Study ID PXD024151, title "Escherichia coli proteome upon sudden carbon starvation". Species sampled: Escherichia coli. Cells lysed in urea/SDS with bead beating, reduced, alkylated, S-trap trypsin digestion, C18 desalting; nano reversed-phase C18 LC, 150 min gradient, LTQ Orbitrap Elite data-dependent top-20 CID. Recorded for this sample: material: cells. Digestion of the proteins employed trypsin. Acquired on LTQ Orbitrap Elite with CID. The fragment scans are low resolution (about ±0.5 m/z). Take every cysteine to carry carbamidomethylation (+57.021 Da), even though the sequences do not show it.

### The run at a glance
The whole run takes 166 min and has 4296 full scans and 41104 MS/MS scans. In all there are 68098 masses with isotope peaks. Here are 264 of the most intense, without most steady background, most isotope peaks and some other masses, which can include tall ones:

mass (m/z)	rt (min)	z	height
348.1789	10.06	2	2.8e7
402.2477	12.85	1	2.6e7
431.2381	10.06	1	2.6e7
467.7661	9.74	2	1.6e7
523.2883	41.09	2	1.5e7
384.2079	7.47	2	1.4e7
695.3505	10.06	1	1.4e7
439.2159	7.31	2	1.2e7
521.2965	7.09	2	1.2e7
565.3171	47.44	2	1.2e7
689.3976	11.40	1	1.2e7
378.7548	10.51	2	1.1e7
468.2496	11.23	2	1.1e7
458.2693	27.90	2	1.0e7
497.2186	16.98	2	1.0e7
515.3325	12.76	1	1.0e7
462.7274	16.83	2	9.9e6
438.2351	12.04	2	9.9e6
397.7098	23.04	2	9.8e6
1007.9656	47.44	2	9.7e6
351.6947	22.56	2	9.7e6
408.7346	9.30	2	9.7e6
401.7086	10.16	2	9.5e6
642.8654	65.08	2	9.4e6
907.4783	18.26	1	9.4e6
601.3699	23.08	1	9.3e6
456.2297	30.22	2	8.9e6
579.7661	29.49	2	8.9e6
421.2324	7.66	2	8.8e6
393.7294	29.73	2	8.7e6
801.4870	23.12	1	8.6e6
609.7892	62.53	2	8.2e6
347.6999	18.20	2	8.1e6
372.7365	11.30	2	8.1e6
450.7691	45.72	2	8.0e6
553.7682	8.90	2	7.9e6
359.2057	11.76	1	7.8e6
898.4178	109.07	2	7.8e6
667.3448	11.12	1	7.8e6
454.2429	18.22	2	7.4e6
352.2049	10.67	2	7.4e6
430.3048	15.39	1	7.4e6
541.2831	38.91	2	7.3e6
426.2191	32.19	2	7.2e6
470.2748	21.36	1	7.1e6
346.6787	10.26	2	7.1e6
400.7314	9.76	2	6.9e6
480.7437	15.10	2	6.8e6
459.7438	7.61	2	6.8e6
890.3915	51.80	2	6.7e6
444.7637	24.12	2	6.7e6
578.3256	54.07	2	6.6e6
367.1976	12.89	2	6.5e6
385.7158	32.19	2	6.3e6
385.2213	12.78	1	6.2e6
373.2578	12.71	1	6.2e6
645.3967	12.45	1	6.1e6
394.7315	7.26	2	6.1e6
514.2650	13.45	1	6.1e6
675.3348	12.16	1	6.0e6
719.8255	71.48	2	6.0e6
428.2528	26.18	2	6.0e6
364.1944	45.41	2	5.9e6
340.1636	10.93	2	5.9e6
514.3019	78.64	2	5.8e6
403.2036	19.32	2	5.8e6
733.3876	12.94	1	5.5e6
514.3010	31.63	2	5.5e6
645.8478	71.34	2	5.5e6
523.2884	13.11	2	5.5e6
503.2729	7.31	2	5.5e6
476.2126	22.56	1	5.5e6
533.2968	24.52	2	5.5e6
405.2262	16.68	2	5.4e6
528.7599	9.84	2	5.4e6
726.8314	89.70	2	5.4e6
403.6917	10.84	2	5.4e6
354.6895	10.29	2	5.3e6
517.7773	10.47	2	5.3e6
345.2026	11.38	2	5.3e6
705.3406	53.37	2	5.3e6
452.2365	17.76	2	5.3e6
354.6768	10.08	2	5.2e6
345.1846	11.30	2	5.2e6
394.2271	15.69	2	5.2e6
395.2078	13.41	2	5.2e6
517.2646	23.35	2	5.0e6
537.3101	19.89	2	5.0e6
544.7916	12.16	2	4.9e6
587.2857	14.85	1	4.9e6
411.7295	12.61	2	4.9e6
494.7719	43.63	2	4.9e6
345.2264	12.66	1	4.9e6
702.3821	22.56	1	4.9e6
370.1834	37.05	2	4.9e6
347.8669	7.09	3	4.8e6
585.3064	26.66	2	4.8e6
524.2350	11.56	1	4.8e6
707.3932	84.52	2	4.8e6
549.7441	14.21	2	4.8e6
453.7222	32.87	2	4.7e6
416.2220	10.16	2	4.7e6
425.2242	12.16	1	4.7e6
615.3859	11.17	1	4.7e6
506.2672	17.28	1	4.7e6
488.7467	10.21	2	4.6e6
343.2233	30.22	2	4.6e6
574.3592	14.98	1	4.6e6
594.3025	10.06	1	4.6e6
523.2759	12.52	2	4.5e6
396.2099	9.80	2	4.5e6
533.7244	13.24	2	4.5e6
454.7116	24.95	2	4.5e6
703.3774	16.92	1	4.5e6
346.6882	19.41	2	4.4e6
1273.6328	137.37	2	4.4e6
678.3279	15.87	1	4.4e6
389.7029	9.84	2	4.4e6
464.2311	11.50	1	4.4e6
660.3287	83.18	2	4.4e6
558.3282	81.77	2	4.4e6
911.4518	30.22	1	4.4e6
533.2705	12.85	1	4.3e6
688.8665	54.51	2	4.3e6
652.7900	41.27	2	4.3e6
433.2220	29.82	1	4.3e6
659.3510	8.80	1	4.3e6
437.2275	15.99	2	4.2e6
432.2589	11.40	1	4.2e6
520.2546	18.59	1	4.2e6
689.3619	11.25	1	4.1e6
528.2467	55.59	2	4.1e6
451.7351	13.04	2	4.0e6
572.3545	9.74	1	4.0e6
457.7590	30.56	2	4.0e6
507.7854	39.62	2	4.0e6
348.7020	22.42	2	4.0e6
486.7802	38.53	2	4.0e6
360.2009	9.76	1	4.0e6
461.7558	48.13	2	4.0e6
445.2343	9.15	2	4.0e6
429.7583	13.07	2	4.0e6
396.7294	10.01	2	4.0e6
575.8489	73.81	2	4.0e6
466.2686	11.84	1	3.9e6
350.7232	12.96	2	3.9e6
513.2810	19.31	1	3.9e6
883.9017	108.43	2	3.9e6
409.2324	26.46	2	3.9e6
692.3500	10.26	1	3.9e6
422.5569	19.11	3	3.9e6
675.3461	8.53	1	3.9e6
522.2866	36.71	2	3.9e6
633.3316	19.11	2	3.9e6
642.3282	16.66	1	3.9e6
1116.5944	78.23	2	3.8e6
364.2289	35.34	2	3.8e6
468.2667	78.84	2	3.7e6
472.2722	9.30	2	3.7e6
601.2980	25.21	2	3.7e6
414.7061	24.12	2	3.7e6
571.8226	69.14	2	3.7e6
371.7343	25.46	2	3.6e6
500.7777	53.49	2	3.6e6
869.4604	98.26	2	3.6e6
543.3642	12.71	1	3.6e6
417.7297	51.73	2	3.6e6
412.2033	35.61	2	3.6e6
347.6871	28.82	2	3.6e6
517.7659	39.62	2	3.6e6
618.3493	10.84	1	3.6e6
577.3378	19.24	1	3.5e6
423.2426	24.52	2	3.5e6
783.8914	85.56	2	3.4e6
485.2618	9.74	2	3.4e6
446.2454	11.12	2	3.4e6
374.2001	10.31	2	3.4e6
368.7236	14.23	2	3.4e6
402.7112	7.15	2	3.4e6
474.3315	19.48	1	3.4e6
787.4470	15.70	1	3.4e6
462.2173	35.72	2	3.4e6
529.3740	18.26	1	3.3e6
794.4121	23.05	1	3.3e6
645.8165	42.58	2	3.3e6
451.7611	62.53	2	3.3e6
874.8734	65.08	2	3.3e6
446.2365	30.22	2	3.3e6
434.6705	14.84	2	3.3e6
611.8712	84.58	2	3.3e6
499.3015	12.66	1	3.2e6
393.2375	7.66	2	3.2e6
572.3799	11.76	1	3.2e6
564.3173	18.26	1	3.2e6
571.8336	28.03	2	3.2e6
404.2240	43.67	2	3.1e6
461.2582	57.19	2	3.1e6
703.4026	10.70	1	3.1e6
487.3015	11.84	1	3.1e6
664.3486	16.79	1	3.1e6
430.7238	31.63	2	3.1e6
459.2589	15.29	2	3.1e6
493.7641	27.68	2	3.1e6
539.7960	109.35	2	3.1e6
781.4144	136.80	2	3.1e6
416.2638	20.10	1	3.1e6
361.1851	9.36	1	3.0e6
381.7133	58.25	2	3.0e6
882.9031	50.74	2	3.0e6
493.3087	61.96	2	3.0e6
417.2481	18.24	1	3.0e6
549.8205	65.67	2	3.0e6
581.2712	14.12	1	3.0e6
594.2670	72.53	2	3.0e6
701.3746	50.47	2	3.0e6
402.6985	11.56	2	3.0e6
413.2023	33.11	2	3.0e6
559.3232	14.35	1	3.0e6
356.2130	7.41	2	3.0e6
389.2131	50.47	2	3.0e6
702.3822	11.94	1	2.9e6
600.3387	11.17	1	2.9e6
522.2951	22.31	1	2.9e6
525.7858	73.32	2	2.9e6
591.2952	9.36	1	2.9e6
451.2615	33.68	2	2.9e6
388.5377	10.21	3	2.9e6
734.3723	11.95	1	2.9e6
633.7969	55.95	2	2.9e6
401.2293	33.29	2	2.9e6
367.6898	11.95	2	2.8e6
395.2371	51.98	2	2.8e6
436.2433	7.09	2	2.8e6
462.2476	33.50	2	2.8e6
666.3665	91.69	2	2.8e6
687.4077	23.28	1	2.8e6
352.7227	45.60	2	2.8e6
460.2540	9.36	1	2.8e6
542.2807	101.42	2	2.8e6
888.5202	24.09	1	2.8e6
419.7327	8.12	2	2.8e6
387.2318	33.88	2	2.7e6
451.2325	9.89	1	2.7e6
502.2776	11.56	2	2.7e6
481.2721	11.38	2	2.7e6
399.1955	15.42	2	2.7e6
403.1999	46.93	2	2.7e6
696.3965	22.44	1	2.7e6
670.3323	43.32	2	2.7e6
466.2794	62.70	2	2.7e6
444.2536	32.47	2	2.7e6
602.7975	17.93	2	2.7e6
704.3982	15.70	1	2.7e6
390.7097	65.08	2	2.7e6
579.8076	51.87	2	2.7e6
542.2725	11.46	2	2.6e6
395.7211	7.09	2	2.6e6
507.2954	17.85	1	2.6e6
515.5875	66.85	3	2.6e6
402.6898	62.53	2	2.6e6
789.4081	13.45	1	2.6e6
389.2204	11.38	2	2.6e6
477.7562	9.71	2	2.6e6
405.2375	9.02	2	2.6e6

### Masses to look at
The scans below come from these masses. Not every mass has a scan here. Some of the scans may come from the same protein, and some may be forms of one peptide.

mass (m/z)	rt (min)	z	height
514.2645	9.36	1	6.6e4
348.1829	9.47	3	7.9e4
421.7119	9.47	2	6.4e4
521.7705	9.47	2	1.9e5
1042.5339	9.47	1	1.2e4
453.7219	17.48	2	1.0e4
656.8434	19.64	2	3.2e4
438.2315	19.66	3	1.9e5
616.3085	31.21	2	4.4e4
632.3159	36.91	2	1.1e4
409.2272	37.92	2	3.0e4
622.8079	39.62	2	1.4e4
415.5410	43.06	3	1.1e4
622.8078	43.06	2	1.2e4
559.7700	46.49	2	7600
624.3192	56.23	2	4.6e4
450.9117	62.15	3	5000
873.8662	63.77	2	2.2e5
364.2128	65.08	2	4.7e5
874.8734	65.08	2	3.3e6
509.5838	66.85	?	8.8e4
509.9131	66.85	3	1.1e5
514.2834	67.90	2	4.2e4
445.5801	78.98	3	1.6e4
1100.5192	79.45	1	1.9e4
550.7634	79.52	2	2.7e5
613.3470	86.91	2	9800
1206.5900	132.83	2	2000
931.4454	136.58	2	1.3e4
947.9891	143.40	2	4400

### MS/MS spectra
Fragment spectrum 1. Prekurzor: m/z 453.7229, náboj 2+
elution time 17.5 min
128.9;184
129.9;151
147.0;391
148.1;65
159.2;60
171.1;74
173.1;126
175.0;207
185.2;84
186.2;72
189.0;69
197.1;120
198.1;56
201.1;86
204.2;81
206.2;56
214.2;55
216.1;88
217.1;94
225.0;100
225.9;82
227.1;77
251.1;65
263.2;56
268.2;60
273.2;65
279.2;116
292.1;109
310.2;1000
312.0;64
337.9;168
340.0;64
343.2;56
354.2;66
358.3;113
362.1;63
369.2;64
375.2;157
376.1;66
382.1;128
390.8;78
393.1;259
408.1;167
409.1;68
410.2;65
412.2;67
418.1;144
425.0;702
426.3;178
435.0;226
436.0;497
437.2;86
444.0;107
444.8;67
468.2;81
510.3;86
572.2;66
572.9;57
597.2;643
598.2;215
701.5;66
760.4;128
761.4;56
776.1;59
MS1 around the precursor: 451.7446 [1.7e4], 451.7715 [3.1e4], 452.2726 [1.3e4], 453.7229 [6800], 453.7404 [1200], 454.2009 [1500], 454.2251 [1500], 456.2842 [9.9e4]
Interpreted peaks: 310.2: y2, 597.2: b5, 147.0: y1, 598.2: b5 isotope, 760.4: b6, 292.1: y2-H2O, 510.3: y4, 468.2: b4, 251.1: b2-NH3, 369.2: a3, 268.2: b2, 761.4: b6 isotope
Interpretation: (pyro)-QREAEYK
Certainty: high, 98%
Could also be: n/a
Protein: Tryptophanase (tnaA, Q8XB34)

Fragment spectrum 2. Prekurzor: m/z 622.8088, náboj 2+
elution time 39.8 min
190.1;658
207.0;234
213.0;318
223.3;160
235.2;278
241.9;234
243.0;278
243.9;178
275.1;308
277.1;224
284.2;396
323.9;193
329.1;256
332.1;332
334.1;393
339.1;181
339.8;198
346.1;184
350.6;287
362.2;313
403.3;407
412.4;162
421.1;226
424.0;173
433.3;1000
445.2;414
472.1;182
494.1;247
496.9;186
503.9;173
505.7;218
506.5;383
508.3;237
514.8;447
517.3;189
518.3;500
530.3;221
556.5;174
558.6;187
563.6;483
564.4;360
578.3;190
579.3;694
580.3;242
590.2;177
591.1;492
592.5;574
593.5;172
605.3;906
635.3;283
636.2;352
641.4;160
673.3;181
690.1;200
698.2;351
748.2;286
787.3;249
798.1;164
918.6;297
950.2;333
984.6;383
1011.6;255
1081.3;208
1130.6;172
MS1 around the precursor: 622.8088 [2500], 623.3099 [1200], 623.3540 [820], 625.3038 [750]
Interpreted peaks: 433.3: y4, 564.4: y5, 332.1: b3-H2O, 275.1: y2, 635.3: y6, 235.2: b2, 207.0: a2, 1081.3: y10 or b10-NH3, 496.9: b4 or y9-H2O²⁺, 346.1: y3
Interpretation: YADM(ox)LAMSAKK
Certainty: high, 99%
Could also be: n/a
Protein: Tryptophanase (tnaA, Q8XB34)

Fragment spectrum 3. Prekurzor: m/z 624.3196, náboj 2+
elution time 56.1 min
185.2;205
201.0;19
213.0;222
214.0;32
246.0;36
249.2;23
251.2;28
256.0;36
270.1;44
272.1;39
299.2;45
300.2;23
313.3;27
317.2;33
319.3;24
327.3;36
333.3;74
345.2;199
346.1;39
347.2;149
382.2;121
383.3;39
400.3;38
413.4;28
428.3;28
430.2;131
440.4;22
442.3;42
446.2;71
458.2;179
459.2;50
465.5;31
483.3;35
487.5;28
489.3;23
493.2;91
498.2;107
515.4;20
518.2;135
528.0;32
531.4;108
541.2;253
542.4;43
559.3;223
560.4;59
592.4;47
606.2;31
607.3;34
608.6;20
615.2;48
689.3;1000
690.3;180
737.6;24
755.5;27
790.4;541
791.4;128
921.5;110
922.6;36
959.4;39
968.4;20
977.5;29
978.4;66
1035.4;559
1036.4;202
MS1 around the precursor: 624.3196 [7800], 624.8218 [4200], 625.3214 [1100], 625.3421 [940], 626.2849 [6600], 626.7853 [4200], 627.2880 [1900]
Interpreted peaks: 689.3: y6, 1035.4: y10, 790.4: y7, 541.2: b6-H2O, 559.3: b6, 213.0: b2, 185.2: a2, 1036.4: y10 isotope, 345.2: y6²⁺, 690.3: y6 isotope, 458.2: b5, 518.2: y10²⁺, 430.2: a5, 791.4: y7 isotope, 921.5: y8, 493.2: y4, 978.4: y9, 560.4: b6 isotope, 459.2: b5 isotope, 592.4: y5, 299.2: a4, 270.1: b3, 542.4: b6-H2O isotope, 246.0: y2, 327.3: b4, 922.6: y8 isotope, 755.5: b8
Interpretation: VIGGMTPVCSAR
Certainty: high, 99%
Could also be: n/a
Protein: UDP-N-acetyl-D-mannosamine dehydrogenase (wecC, P67066)

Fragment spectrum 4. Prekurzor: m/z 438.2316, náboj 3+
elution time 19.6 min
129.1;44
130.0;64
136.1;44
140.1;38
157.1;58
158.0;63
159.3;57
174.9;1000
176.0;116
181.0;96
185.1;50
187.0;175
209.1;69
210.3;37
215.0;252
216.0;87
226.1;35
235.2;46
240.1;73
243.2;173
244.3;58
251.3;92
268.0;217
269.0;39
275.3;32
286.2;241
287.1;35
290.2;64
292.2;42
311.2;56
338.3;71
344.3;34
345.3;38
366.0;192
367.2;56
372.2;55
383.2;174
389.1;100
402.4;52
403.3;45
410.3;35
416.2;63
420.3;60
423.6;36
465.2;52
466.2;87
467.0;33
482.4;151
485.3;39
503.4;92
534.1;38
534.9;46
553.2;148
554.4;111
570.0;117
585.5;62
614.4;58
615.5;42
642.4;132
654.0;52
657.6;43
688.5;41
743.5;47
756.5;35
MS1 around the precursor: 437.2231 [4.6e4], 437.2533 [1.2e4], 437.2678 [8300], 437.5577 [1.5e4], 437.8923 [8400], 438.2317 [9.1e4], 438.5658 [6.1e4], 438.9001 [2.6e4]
Interpreted peaks: 174.9: y1, 268.0: b2, 366.0: b3-NH3, 383.2: b3, 482.4: b4, 553.2: b5, 570.0: b11²⁺, 389.1: y3, 503.4: b10-H2O²⁺, 466.2: y9²⁺, 240.1: a2, 290.2: y2, 416.2: y8²⁺, 367.2: b3-NH3 isotope
Interpretation: (pyro)-QRDVATGGRVDR
Certainty: high, 99%
Could also be: n/a
Protein: Large ribosomal subunit protein bL31 (rpmE, P0A7N0)

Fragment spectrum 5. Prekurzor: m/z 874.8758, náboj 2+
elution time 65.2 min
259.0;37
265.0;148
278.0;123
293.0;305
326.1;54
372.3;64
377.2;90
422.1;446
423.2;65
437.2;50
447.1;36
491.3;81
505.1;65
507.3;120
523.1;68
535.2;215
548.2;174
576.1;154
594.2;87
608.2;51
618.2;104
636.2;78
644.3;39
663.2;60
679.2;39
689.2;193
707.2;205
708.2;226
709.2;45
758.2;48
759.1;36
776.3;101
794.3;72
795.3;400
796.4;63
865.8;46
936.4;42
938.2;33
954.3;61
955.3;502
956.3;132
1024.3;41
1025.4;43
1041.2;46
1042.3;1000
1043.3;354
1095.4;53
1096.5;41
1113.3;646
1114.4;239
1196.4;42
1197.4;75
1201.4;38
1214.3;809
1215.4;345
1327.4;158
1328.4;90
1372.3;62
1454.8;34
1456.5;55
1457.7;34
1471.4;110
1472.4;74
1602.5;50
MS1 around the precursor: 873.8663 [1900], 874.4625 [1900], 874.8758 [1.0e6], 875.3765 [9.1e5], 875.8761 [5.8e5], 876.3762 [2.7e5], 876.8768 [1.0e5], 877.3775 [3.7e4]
Interpreted peaks: 1042.3: y9, 1214.3: y11, 1113.3: y10, 955.3: y8, 422.1: b3, 795.3: y7, 1043.3: y9 isotope, 1215.4: y11 isotope, 293.0: b2, 1114.4: y10 isotope, 708.2: y6, 535.2: b4, 707.2: b6, 689.2: b6-H2O, 548.2: y5, 1327.4: y12, 265.0: a2, 956.3: y8 isotope, 278.0: y2, 507.3: a4, 1471.4: b13, 618.2: b5-H2O, 776.3: b7-H2O, 377.2: y3, 1328.4: y12 isotope, 491.3: y4, 636.2: b5, 1197.4: y11-NH3, 1472.4: b13 isotope, 794.3: b7, 423.2: b3 isotope, 796.4: y7 isotope, 1372.3: b12, 954.3: b8, 1456.5: y13, 1095.4: y10-H2O, 608.2: a5, 1602.5: b14, 1041.2: b9, 865.8: parent-H2O²⁺, 709.2: y6 isotope, 1025.4: y9-NH3, 936.4: b8-H2O, 1196.4: y11-H2O, 1096.5: y10-H2O isotope, 1024.3: y9-H2O, 679.2: a6, 1201.4: b10, 938.2: y8-NH3
Interpretation: YEEITASCSCGNVMK
Certainty: high, 99%
Could also be: n/a
Protein: Large ribosomal subunit protein bL31 (rpmE, P0A7N0)

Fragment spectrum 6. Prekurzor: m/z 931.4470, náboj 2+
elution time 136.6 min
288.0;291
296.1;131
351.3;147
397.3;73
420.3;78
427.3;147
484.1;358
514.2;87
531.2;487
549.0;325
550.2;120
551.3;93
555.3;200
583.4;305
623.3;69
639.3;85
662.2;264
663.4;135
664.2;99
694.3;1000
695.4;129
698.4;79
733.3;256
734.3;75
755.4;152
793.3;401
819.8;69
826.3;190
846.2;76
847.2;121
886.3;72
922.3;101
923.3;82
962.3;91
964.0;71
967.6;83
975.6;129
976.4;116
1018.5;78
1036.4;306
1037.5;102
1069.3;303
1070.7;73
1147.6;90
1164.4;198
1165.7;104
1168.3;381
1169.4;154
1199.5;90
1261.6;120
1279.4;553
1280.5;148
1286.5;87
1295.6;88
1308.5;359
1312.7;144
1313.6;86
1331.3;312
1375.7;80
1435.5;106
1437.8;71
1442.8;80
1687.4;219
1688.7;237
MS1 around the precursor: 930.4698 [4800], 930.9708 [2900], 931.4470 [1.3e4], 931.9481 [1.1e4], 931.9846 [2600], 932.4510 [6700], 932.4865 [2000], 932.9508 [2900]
Interpreted peaks: 694.3: y5, 1279.4: y11, 531.2: y4, 793.3: y6, 1168.3: b12, 484.1: b5, 1331.3: b13, 1036.4: y8, 1069.3: b11, 288.0: y2, 555.3: a6, 1164.4: y10, 826.3: b9, 1169.4: b12 isotope, 755.4: b8, 1280.5: y11 isotope, 427.3: b4, 296.1: b3, 695.4: y5 isotope, 1435.5: y13, 1037.5: y8 isotope, 514.2: y4-NH3, 698.4: b7, 1018.5: y8-H2O, 819.8: y15²⁺
Interpretation: (pyro)-QIAMGVDGANEVYNEIR
Certainty: high, 99%
Could also be: n/a
Protein: Outer membrane lipoprotein DolP (dolP, P64598)

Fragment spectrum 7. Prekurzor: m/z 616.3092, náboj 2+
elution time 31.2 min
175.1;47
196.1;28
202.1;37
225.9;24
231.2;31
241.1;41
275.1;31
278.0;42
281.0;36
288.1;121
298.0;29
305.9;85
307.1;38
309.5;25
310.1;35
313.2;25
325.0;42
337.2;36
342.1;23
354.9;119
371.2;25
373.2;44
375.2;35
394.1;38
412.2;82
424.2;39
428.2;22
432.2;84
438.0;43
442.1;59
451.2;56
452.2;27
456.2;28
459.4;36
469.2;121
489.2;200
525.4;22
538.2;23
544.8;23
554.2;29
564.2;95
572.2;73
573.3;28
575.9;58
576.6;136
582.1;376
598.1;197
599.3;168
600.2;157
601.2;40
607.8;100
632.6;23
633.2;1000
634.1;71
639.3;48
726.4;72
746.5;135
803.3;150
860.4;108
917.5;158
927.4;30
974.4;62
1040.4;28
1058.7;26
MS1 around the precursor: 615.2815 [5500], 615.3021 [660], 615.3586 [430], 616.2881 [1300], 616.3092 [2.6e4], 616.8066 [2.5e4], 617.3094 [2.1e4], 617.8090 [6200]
Interpreted peaks: -
Interpretation: no confident match

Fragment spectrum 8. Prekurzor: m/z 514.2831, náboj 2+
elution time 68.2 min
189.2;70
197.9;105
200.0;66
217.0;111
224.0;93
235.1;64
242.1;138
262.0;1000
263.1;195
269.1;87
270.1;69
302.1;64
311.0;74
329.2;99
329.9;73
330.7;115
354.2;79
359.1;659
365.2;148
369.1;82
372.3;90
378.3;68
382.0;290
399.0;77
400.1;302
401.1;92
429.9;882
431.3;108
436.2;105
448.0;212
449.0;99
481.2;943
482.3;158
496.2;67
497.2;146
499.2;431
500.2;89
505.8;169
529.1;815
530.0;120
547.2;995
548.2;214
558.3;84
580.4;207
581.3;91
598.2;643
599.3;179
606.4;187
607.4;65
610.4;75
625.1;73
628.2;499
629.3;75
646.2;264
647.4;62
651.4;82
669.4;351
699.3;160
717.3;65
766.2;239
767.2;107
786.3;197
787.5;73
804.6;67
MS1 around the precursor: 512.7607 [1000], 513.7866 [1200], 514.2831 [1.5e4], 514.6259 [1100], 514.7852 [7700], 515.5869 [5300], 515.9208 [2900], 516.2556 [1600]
Interpreted peaks: 262.0: y2, 481.2: b6-H2O, 429.9: y4, 529.1: y5, 359.1: y3, 598.2: b7, 628.2: y6, 499.2: b6, 669.4: b8, 400.1: b5, 382.0: b5-H2O, 766.2: b9, 580.4: b7-H2O, 786.3: y8, 599.3: b7 isotope, 699.3: y7, 482.3: b6-H2O isotope, 242.1: b3, 530.0: y5 isotope, 767.2: b9 isotope, 329.2: b4, 224.0: b3-H2O, 401.1: b5 isotope, 581.3: b7-H2O isotope, 500.2: b6 isotope, 629.3: y6 isotope, 311.0: b4-H2O, 787.5: y8 isotope
Interpretation: GALSAVVAD(-h2o)SR
Certainty: fairly high, 85%
Could also be: n/a
Protein: Large ribosomal subunit protein uL10 (rplJ, P0A7J5)

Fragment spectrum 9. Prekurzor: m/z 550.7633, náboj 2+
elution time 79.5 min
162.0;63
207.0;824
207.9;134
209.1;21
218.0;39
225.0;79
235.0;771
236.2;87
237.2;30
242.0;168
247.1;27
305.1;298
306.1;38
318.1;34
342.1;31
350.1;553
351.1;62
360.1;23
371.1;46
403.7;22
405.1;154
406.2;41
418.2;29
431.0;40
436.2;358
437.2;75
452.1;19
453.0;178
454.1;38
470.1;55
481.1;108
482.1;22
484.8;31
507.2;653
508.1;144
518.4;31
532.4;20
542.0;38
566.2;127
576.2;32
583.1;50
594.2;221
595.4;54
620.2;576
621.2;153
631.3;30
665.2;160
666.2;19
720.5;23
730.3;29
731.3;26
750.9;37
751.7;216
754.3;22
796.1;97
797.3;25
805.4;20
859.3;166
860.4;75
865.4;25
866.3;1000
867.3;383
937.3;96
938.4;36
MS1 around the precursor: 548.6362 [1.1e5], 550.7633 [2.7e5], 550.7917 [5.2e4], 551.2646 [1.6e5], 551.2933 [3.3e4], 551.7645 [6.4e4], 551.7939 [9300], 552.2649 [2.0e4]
Interpreted peaks: 866.3: y8, 207.0: a2, 235.0: b2, 507.2: y5, 620.2: y6, 350.1: b3, 867.3: y8 isotope, 436.2: y4, 305.1: y3, 594.2: b5, 665.2: b6, 621.2: y6 isotope, 508.1: y5 isotope, 566.2: a5, 481.1: b4, 796.1: b7, 937.3: y9, 437.2: y4 isotope, 351.1: b3 isotope, 938.4: y9 isotope, 576.2: b5-H2O, 418.2: y4-H2O, 797.3: b7 isotope, 482.1: b4 isotope, 666.2: b6 isotope
Interpretation: YADMLAMSAK
Certainty: high, 99%
Could also be: n/a
Protein: Tryptophanase (tnaA, Q8XB34)

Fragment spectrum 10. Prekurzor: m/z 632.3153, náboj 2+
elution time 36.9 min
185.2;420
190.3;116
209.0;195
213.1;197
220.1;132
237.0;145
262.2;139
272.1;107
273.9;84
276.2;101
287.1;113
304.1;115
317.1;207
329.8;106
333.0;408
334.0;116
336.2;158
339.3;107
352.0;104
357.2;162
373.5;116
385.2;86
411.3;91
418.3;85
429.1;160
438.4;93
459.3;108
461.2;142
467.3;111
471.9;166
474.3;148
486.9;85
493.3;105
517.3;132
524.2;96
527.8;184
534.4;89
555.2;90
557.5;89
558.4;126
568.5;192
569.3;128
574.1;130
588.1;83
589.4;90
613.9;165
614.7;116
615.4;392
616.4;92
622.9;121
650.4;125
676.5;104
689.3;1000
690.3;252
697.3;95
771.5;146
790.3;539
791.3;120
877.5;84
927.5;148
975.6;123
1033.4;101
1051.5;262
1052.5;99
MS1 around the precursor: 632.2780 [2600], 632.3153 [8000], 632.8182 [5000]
Against scan 3, the neutral mass is about 15.99 Da heavier. Shared peaks include scan 3's b2, y4, y6 and y7. Shifted by that mass: that scan's b5 to 474.3, b8 to 771.5, y10 to 1051.5.
Interpreted peaks: 689.3: y6, 790.3: y7, 185.2: a2, 333.0: y3, 1051.5: y10, 690.3: y6 isotope, 213.1: b2, 474.3: b5, 771.5: b8, 791.3: y7 isotope, 493.3: y4, 1052.5: y10 isotope
Interpretation: VIGGM(ox)TPVCSAR
Certainty: fairly high, 90%
Could also be: n/a
Protein: UDP-N-acetyl-D-mannosamine dehydrogenase (wecC, P67066)

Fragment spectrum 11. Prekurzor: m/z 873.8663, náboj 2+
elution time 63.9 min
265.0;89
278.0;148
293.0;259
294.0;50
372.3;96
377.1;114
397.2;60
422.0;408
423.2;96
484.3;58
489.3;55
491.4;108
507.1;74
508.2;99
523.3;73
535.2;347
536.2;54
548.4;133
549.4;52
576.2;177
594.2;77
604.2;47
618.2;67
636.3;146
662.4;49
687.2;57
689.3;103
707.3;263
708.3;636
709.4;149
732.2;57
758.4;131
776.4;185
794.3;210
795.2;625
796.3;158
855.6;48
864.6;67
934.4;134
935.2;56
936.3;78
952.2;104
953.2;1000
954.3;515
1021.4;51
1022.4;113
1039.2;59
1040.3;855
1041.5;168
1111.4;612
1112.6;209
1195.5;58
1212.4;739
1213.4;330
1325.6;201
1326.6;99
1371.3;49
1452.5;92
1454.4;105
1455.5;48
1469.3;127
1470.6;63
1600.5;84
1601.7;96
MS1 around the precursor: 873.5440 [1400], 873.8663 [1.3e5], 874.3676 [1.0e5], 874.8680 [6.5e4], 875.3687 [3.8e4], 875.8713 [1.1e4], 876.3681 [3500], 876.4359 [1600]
Against scan 5, the neutral mass is about 2.02 Da lighter. The peaks in common include that scan's b2, b3, b4, b5, b6 and b7.
Interpreted peaks: 953.2: y8, 1040.3: y9, 1212.4: y11, 1111.4: y10, 422.0: b3, 535.2: b4, 1213.4: y11 isotope, 707.3: b6, 293.0: b2, 794.3: b7, 1325.6: y12, 776.4: b7-H2O or y7-NH3, 636.3: b5, 1022.4: y9-H2O, 1454.4: y13, 689.3: b6-H2O, 1326.6: y12 isotope, 423.2: b3 isotope, 265.0: a2, 1600.5: b14, 618.2: b5-H2O, 397.2: y7²⁺, 1195.5: y11-NH3, 489.3: y4-H2O, 536.2: b4 isotope, 1455.5: y13 isotope
Interpretation: YEEITASCS(-h2o)CGNVM(ox)K
Certainty: medium, 65%
Could also be: n/a
Protein: Large ribosomal subunit protein bL31 (rpmE, P0A7N0), if the peptide is right

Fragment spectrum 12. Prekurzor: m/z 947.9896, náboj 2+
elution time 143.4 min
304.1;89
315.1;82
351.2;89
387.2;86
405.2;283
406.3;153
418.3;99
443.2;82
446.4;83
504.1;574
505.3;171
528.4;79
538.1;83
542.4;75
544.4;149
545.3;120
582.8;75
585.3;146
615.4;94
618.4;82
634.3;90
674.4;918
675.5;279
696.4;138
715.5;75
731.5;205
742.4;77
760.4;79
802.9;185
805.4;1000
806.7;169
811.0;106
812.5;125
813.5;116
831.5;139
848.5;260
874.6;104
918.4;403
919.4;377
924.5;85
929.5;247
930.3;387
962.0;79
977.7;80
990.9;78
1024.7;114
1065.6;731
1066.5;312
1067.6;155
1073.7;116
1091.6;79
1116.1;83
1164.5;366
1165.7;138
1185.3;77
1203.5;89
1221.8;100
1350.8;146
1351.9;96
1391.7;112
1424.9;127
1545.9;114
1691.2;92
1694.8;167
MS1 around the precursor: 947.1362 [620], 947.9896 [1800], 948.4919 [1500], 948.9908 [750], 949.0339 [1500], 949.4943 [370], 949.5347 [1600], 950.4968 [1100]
Interpreted peaks: 805.4: y7, 674.4: y6, 1065.6: y9, 504.1: y4, 918.4: y8, 1164.5: y10, 1066.5: y9 isotope, 405.2: y3, 675.5: y6 isotope, 731.5: b7, 1694.8: y15, 1350.8: y12, 585.3: b6-NH3, 1165.7: y10 isotope, 812.5: b8-H2O, 1391.7: b13, 1221.8: b11, 1351.9: y12 isotope, 1203.5: b11-H2O, 304.1: y2, 387.2: y3-H2O, 977.7: b9, 528.4: b5-NH3, 582.8: y10²⁺
Interpretation: VTTENGEVFLMGLVTER
Certainty: high, 99%
Could also be: n/a
Protein: Outer membrane lipoprotein DolP (dolP, P64598)

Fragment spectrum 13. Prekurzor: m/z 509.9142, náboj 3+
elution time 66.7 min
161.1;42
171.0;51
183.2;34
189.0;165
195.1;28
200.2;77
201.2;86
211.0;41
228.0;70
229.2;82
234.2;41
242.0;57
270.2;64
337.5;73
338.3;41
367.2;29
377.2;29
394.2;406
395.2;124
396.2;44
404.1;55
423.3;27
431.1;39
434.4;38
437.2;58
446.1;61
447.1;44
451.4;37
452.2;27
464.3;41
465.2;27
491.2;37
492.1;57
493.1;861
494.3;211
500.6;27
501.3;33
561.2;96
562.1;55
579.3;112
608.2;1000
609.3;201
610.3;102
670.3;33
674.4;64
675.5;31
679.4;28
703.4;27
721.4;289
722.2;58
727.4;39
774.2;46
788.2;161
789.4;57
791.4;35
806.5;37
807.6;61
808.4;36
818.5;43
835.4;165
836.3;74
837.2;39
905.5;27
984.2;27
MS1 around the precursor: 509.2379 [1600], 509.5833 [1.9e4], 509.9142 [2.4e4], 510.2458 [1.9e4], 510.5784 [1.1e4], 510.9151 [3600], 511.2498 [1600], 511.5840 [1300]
Interpreted peaks: 608.2: y5, 493.1: y4, 394.2: y3, 721.4: y6, 494.3: y4 isotope, 609.3: y5 isotope, 189.0: b2, 395.2: y3 isotope, 579.3: b6-H2O, 722.2: y6 isotope, 161.1: a2, 234.2: y2, 670.3: y12²⁺
Interpretation: STVGHDLN(-nh3)LDVCSK
Certainty: low, 40%
Could also be: n/a
Protein: Large ribosomal subunit protein bL31 (rpmE, P0A7N0), if the peptide is right

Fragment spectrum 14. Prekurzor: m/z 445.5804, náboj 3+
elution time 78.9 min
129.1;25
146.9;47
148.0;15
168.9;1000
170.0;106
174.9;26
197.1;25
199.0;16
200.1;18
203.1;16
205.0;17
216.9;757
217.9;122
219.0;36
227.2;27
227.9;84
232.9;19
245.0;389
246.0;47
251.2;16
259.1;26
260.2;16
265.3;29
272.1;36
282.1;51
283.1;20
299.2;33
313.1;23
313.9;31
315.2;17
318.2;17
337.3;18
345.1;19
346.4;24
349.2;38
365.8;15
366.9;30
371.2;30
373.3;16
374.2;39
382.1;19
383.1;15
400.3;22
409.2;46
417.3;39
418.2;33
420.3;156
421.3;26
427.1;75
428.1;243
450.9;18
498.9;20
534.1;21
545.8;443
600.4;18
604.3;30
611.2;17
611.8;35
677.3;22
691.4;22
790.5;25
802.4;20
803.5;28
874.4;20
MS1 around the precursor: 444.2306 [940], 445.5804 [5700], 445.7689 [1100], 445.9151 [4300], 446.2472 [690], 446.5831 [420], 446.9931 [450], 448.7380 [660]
Interpreted peaks: 216.9: a2, 545.8: y11²⁺, 245.0: b2, 420.3: y4, 417.3: b4, 349.2: y3, 604.3: y6, 227.2: b2-H2O, 421.3: y4 isotope, 129.1: y1-H2O, 790.5: y8, 346.4: y7²⁺, 691.4: y7
Interpretation: LMGDKVSAIAAMK
Certainty: high, 99%
Could also be: n/a
Protein: Biotin carboxylase (accC, Q8X9B6)

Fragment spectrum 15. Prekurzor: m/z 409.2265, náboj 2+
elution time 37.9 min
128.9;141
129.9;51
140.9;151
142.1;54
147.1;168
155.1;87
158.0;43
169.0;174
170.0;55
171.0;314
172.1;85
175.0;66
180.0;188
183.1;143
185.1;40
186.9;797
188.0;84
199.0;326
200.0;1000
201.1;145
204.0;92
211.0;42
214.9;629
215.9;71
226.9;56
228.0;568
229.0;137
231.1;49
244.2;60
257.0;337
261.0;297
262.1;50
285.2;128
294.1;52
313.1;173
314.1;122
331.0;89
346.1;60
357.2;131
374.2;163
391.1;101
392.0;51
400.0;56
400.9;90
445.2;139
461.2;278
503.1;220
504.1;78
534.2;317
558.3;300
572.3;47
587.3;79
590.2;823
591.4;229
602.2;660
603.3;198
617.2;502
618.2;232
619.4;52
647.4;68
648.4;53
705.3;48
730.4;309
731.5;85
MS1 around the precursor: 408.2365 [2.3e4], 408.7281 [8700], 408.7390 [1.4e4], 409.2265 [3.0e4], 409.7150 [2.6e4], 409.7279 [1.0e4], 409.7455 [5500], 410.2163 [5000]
Interpreted peaks: 200.0: a2, 590.2: y5, 228.0: b2, 558.3: b5, 461.2: y4, 591.4: y5 isotope, 147.1: y1, 374.2: y3, 357.2: b3, 231.1: y4²⁺, 572.3: y5-H2O, 211.0: b2-NH3
Interpretation: NLESNLK
Certainty: fairly high, 95%
Could also be: n/a
Protein: Methylglyoxal reductase DkgB (dkgB, Q8X7Z7)

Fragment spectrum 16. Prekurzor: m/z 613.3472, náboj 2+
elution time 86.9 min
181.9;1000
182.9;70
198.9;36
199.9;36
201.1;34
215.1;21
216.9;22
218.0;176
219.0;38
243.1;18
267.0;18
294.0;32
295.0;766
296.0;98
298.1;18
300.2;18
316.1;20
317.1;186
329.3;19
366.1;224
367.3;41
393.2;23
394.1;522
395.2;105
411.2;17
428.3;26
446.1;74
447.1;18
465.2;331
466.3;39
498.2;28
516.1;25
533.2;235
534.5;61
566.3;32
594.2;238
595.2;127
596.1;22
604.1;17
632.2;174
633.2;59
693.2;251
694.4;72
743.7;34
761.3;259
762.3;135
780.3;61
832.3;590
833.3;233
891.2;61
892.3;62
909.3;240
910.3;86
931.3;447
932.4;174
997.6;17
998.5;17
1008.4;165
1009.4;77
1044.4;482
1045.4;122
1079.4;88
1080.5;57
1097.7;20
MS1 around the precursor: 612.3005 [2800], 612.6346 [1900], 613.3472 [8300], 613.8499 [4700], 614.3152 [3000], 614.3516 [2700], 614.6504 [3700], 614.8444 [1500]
Interpreted peaks: -
Interpretation: not identified

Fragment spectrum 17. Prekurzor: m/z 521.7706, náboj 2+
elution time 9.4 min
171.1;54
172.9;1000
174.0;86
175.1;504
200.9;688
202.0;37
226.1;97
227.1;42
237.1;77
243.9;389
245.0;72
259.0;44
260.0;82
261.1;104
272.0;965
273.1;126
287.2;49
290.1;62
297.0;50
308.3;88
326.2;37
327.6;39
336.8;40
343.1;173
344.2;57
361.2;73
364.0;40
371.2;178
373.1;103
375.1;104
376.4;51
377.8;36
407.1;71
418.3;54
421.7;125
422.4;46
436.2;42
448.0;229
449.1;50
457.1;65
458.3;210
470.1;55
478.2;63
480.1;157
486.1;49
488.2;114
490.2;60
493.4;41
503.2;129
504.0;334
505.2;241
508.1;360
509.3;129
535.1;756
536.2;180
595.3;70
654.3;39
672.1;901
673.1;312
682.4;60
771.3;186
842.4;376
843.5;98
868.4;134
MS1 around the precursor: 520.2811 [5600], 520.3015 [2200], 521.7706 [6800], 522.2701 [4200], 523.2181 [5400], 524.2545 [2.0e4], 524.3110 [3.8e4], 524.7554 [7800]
Interpreted peaks: 172.9: a2, 272.0: b3, 672.1: y6, 535.1: y5, 200.9: b2, 175.1: y1, 243.9: a3, 842.4: y8, 508.1: b5, 673.1: y6 isotope, 448.0: y4, 771.3: y7, 536.2: y5 isotope, 371.2: b4, 343.1: a4 or y3-H2O, 480.1: a5, 868.4: b9, 509.3: b5 isotope, 421.7: y8²⁺, 843.5: y8 isotope, 361.2: y3, 595.3: b6, 290.1: y2, 490.2: b5-H2O, 449.1: y4 isotope
Interpretation: TVAVHSSADR
Certainty: high, 99%
Could also be: n/a
Protein: Biotin carboxylase (accC, Q8X9B6)

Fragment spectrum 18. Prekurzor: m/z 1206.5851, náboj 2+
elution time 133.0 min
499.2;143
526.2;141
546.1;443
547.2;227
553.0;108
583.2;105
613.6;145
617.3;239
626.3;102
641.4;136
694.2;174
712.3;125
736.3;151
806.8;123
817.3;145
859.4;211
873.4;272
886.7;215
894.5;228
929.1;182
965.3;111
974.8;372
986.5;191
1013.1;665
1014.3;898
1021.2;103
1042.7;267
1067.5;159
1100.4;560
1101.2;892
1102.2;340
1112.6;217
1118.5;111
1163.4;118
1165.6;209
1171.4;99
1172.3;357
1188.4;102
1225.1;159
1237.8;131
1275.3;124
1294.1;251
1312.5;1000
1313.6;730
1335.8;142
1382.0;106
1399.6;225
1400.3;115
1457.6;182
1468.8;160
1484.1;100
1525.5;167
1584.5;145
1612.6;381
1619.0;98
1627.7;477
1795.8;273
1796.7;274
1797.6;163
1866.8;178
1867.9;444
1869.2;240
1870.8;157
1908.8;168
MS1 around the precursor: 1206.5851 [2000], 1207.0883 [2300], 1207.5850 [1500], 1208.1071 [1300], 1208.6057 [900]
Interpreted peaks: 1312.5: y12, 1313.6: y12 isotope, 1013.1: y9, 1100.4: y10 or b10, 546.1: y4, 1796.7: b17 isotope, 1795.8: b17, 617.3: y5, 1399.6: b13, 1866.8: b18, 1171.4: y21²⁺
Interpretation: AIAALDCNDRLVSPEGLAPEWD
Certainty: fairly high, 90%
Could also be: n/a
Protein: Methylglyoxal reductase DkgB (dkgB, Q8X7Z7)

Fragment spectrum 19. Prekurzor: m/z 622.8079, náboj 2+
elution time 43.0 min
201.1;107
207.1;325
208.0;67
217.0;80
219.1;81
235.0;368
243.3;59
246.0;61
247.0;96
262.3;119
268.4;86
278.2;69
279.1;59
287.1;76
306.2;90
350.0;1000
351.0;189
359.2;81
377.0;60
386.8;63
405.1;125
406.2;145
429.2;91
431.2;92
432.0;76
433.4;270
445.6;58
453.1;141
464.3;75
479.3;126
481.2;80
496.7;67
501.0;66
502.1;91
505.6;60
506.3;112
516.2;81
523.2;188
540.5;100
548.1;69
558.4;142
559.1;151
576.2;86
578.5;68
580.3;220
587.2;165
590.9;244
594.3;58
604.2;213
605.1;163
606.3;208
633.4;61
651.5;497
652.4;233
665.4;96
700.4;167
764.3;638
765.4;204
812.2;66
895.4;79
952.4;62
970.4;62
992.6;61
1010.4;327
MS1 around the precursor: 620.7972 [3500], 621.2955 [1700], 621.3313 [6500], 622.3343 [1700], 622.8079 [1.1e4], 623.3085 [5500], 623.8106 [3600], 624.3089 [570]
Relative to scan 9, this peptide measures about 144.09 Da heavier. Shared peaks include that scan's b2, b3, b4, b5 and b6. Moved by the same mass: that scan's y4 to 580.3 (y5 here), y5 to 651.5 (y6 here), y6 to 764.3 (y7 here), y8 to 1010.4 (y9 here).
Interpreted peaks: 350.0: b3, 764.3: y7, 651.5: y6, 235.0: b2, 1010.4: y9, 207.1: a2, 433.4: y4, 652.4: y6 isotope, 580.3: y5, 765.4: y7 isotope, 351.0: b3 isotope, 453.1: a4, 665.4: b6, 576.2: b5-H2O, 481.2: b4, 217.0: b2-H2O, 895.4: y8, 812.2: b7, 970.4: b9, 952.4: b9-H2O, 992.6: y9-H2O, 633.4: y6-H2O, 505.6: y9²⁺, 594.3: b5
Interpretation: YADMLAM(ox)SAKK
Certainty: high, 99%
Could also be: n/a
Protein: Tryptophanase (tnaA, Q8XB34)

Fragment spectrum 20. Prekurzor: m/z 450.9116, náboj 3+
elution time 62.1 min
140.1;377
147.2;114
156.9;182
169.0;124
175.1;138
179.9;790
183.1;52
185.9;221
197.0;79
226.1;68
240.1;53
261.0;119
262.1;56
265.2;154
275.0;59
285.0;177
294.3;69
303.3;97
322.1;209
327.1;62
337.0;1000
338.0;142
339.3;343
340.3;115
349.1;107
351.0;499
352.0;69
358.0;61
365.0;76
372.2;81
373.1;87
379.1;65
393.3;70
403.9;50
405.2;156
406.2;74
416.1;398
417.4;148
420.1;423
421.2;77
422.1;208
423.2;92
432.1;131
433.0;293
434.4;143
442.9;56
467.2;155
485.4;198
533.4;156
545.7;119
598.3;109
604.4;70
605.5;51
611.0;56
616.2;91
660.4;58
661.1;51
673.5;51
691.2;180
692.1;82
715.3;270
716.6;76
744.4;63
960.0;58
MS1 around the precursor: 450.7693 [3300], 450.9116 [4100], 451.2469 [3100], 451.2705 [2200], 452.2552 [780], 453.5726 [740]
Relative to scan 14, this peptide measures about 15.99 Da heavier. Shared peaks include scan 14's y3, y4, y6, y7 and y11²⁺. Moved by the same mass: scan 14's b2 to 261.0, b4 to 433.0.
Interpreted peaks: 337.0: y7-H2O²⁺, 420.1: y4, 433.0: b4, 691.2: y7, 175.1: y3²⁺, 261.0: b2, 545.7: y11²⁺, 147.2: y1, 349.1: y3, 692.1: y7 isotope, 421.2: y4 isotope, 604.4: y6, 660.4: b6
Interpretation: LM(ox)GDKVSAIAAMK
Certainty: high, 99%
Could also be: n/a
Protein: Biotin carboxylase (accC, Q8X9B6)

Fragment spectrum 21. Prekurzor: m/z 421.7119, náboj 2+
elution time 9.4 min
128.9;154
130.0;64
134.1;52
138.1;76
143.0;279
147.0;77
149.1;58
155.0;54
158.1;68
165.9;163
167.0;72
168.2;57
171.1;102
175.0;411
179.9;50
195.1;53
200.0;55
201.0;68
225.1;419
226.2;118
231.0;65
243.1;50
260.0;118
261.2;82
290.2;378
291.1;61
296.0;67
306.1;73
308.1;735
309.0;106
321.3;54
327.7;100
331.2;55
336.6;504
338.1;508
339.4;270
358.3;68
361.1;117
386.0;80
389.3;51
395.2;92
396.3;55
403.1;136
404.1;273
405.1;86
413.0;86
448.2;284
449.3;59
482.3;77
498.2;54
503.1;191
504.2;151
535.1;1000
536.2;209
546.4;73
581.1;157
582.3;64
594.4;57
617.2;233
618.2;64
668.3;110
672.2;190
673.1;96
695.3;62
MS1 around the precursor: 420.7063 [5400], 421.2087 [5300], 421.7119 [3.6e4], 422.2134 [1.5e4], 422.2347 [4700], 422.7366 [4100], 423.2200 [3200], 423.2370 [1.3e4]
Relative to scan 17, this peptide measures about 200.12 Da lighter. The two peak together, so the shorter may have broken off the longer in the ion source. Recurring here: scan 17's y1, y2, y3, y4, y5 and y6. Moved by the same mass: that scan's b4 to 171.1 (b2 here), b5 to 308.1 (b3 here), b6 to 395.2 (b4 here), b9 to 668.3 (b7 here).
Interpreted peaks: 535.1: y5, 308.1: b3, 336.6: y6²⁺, 175.0: y1, 290.2: y2, 448.2: y4, 143.0: a2, 536.2: y5 isotope, 672.2: y6, 361.1: y3, 668.3: b7, 171.1: b2, 673.1: y6 isotope, 395.2: b4, 482.3: b5, 158.1: y1-NH3, 449.3: y4 isotope
Interpretation: AVHSSADR
Certainty: high, 99%
Could also be: n/a
Protein: Biotin carboxylase (accC, Q8X9B6)

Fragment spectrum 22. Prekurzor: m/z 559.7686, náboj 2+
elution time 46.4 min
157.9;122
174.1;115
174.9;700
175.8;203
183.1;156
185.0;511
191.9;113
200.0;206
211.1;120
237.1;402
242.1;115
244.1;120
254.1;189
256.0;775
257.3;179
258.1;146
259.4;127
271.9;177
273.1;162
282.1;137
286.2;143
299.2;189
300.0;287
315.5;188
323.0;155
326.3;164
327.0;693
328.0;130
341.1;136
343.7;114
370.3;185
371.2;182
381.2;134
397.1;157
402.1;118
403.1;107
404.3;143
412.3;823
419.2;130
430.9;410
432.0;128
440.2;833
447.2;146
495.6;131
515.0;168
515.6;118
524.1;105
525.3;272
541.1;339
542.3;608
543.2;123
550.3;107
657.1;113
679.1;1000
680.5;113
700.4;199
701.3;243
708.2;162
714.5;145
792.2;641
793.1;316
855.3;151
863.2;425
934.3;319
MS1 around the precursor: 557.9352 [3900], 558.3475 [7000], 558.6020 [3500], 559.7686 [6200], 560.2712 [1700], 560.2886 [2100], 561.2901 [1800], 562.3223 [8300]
Interpreted peaks: 679.1: y5, 440.2: b5, 256.0: b3, 174.9: y1, 327.0: b4, 792.2: y6, 185.0: b2, 863.2: y7, 934.3: y8, 793.1: y6 isotope, 524.1: y9²⁺
Interpretation: AIAALDCNDR
Certainty: high, 99%
Could also be: n/a
Protein: Methylglyoxal reductase DkgB (dkgB, Q8X7Z7)

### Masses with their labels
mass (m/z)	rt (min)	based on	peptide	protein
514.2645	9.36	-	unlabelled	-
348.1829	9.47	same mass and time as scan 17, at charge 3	TVAVHSSADR	accC
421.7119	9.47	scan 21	AVHSSADR	accC
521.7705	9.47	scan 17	TVAVHSSADR	accC
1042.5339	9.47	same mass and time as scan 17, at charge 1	TVAVHSSADR	accC
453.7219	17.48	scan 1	(pyro)-QREAEYK	tnaA
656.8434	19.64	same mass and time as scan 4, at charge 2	(pyro)-QRDVATGGRVDR	rpmE
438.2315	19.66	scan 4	(pyro)-QRDVATGGRVDR	rpmE
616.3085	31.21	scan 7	unlabelled	-
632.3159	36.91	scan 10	VIGGM(ox)TPVCSAR	wecC
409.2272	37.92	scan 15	NLESNLK	dkgB
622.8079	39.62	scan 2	YADM(ox)LAMSAKK	tnaA
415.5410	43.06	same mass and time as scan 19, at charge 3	YADMLAM(ox)SAKK	tnaA
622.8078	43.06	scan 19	YADMLAM(ox)SAKK	tnaA
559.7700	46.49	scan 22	AIAALDCNDR	dkgB
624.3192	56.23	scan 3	VIGGMTPVCSAR	wecC
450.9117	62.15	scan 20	LM(ox)GDKVSAIAAMK	accC
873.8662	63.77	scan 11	YEEITASCS(-h2o)CGNVM(ox)K (uncertain)	rpmE, if the peptide is right
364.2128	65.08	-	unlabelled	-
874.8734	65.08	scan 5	YEEITASCSCGNVMK	rpmE
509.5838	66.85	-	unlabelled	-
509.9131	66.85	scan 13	STVGHDLN(-nh3)LDVCSK (only a guess)	rpmE, if the peptide is right
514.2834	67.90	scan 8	GALSAVVAD(-h2o)SR	rplJ
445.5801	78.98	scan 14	LMGDKVSAIAAMK	accC
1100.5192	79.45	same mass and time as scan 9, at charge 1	YADMLAMSAK	tnaA
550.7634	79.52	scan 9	YADMLAMSAK	tnaA
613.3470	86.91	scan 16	unlabelled	-
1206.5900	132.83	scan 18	AIAALDCNDRLVSPEGLAPEWD	dkgB
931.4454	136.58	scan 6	(pyro)-QIAMGVDGANEVYNEIR	dolP
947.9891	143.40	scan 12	VTTENGEVFLMGLVTER	dolP

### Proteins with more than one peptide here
- Scans 1, 2, 9 and 19: 3 peptides of Tryptophanase (tnaA, Q8XB34). These scans cover residues 240-246 and 260-270 of its 471 residues.
- Scans 4 and 5: 2 peptides of Large ribosomal subunit protein bL31 (rpmE, P0A7N0). These scans cover residues 9-23 and 48-59 of its 70 residues. Scans 11 and 13 may belong here too.
- Scans 6 and 12: 2 peptides of Outer membrane lipoprotein DolP (dolP, P64598). These scans cover residues 96-112 and 149-165 of its 191 residues.
- Scans 14, 17, 20 and 21: 3 peptides of Biotin carboxylase (accC, Q8X9B6). These scans cover residues 28-37 and 112-124 of its 449 residues.
- Scans 15, 18 and 22: 3 peptides of Methylglyoxal reductase DkgB (dkgB, Q8X7Z7). These scans cover residues 227-233 and 246-267 of its 267 residues.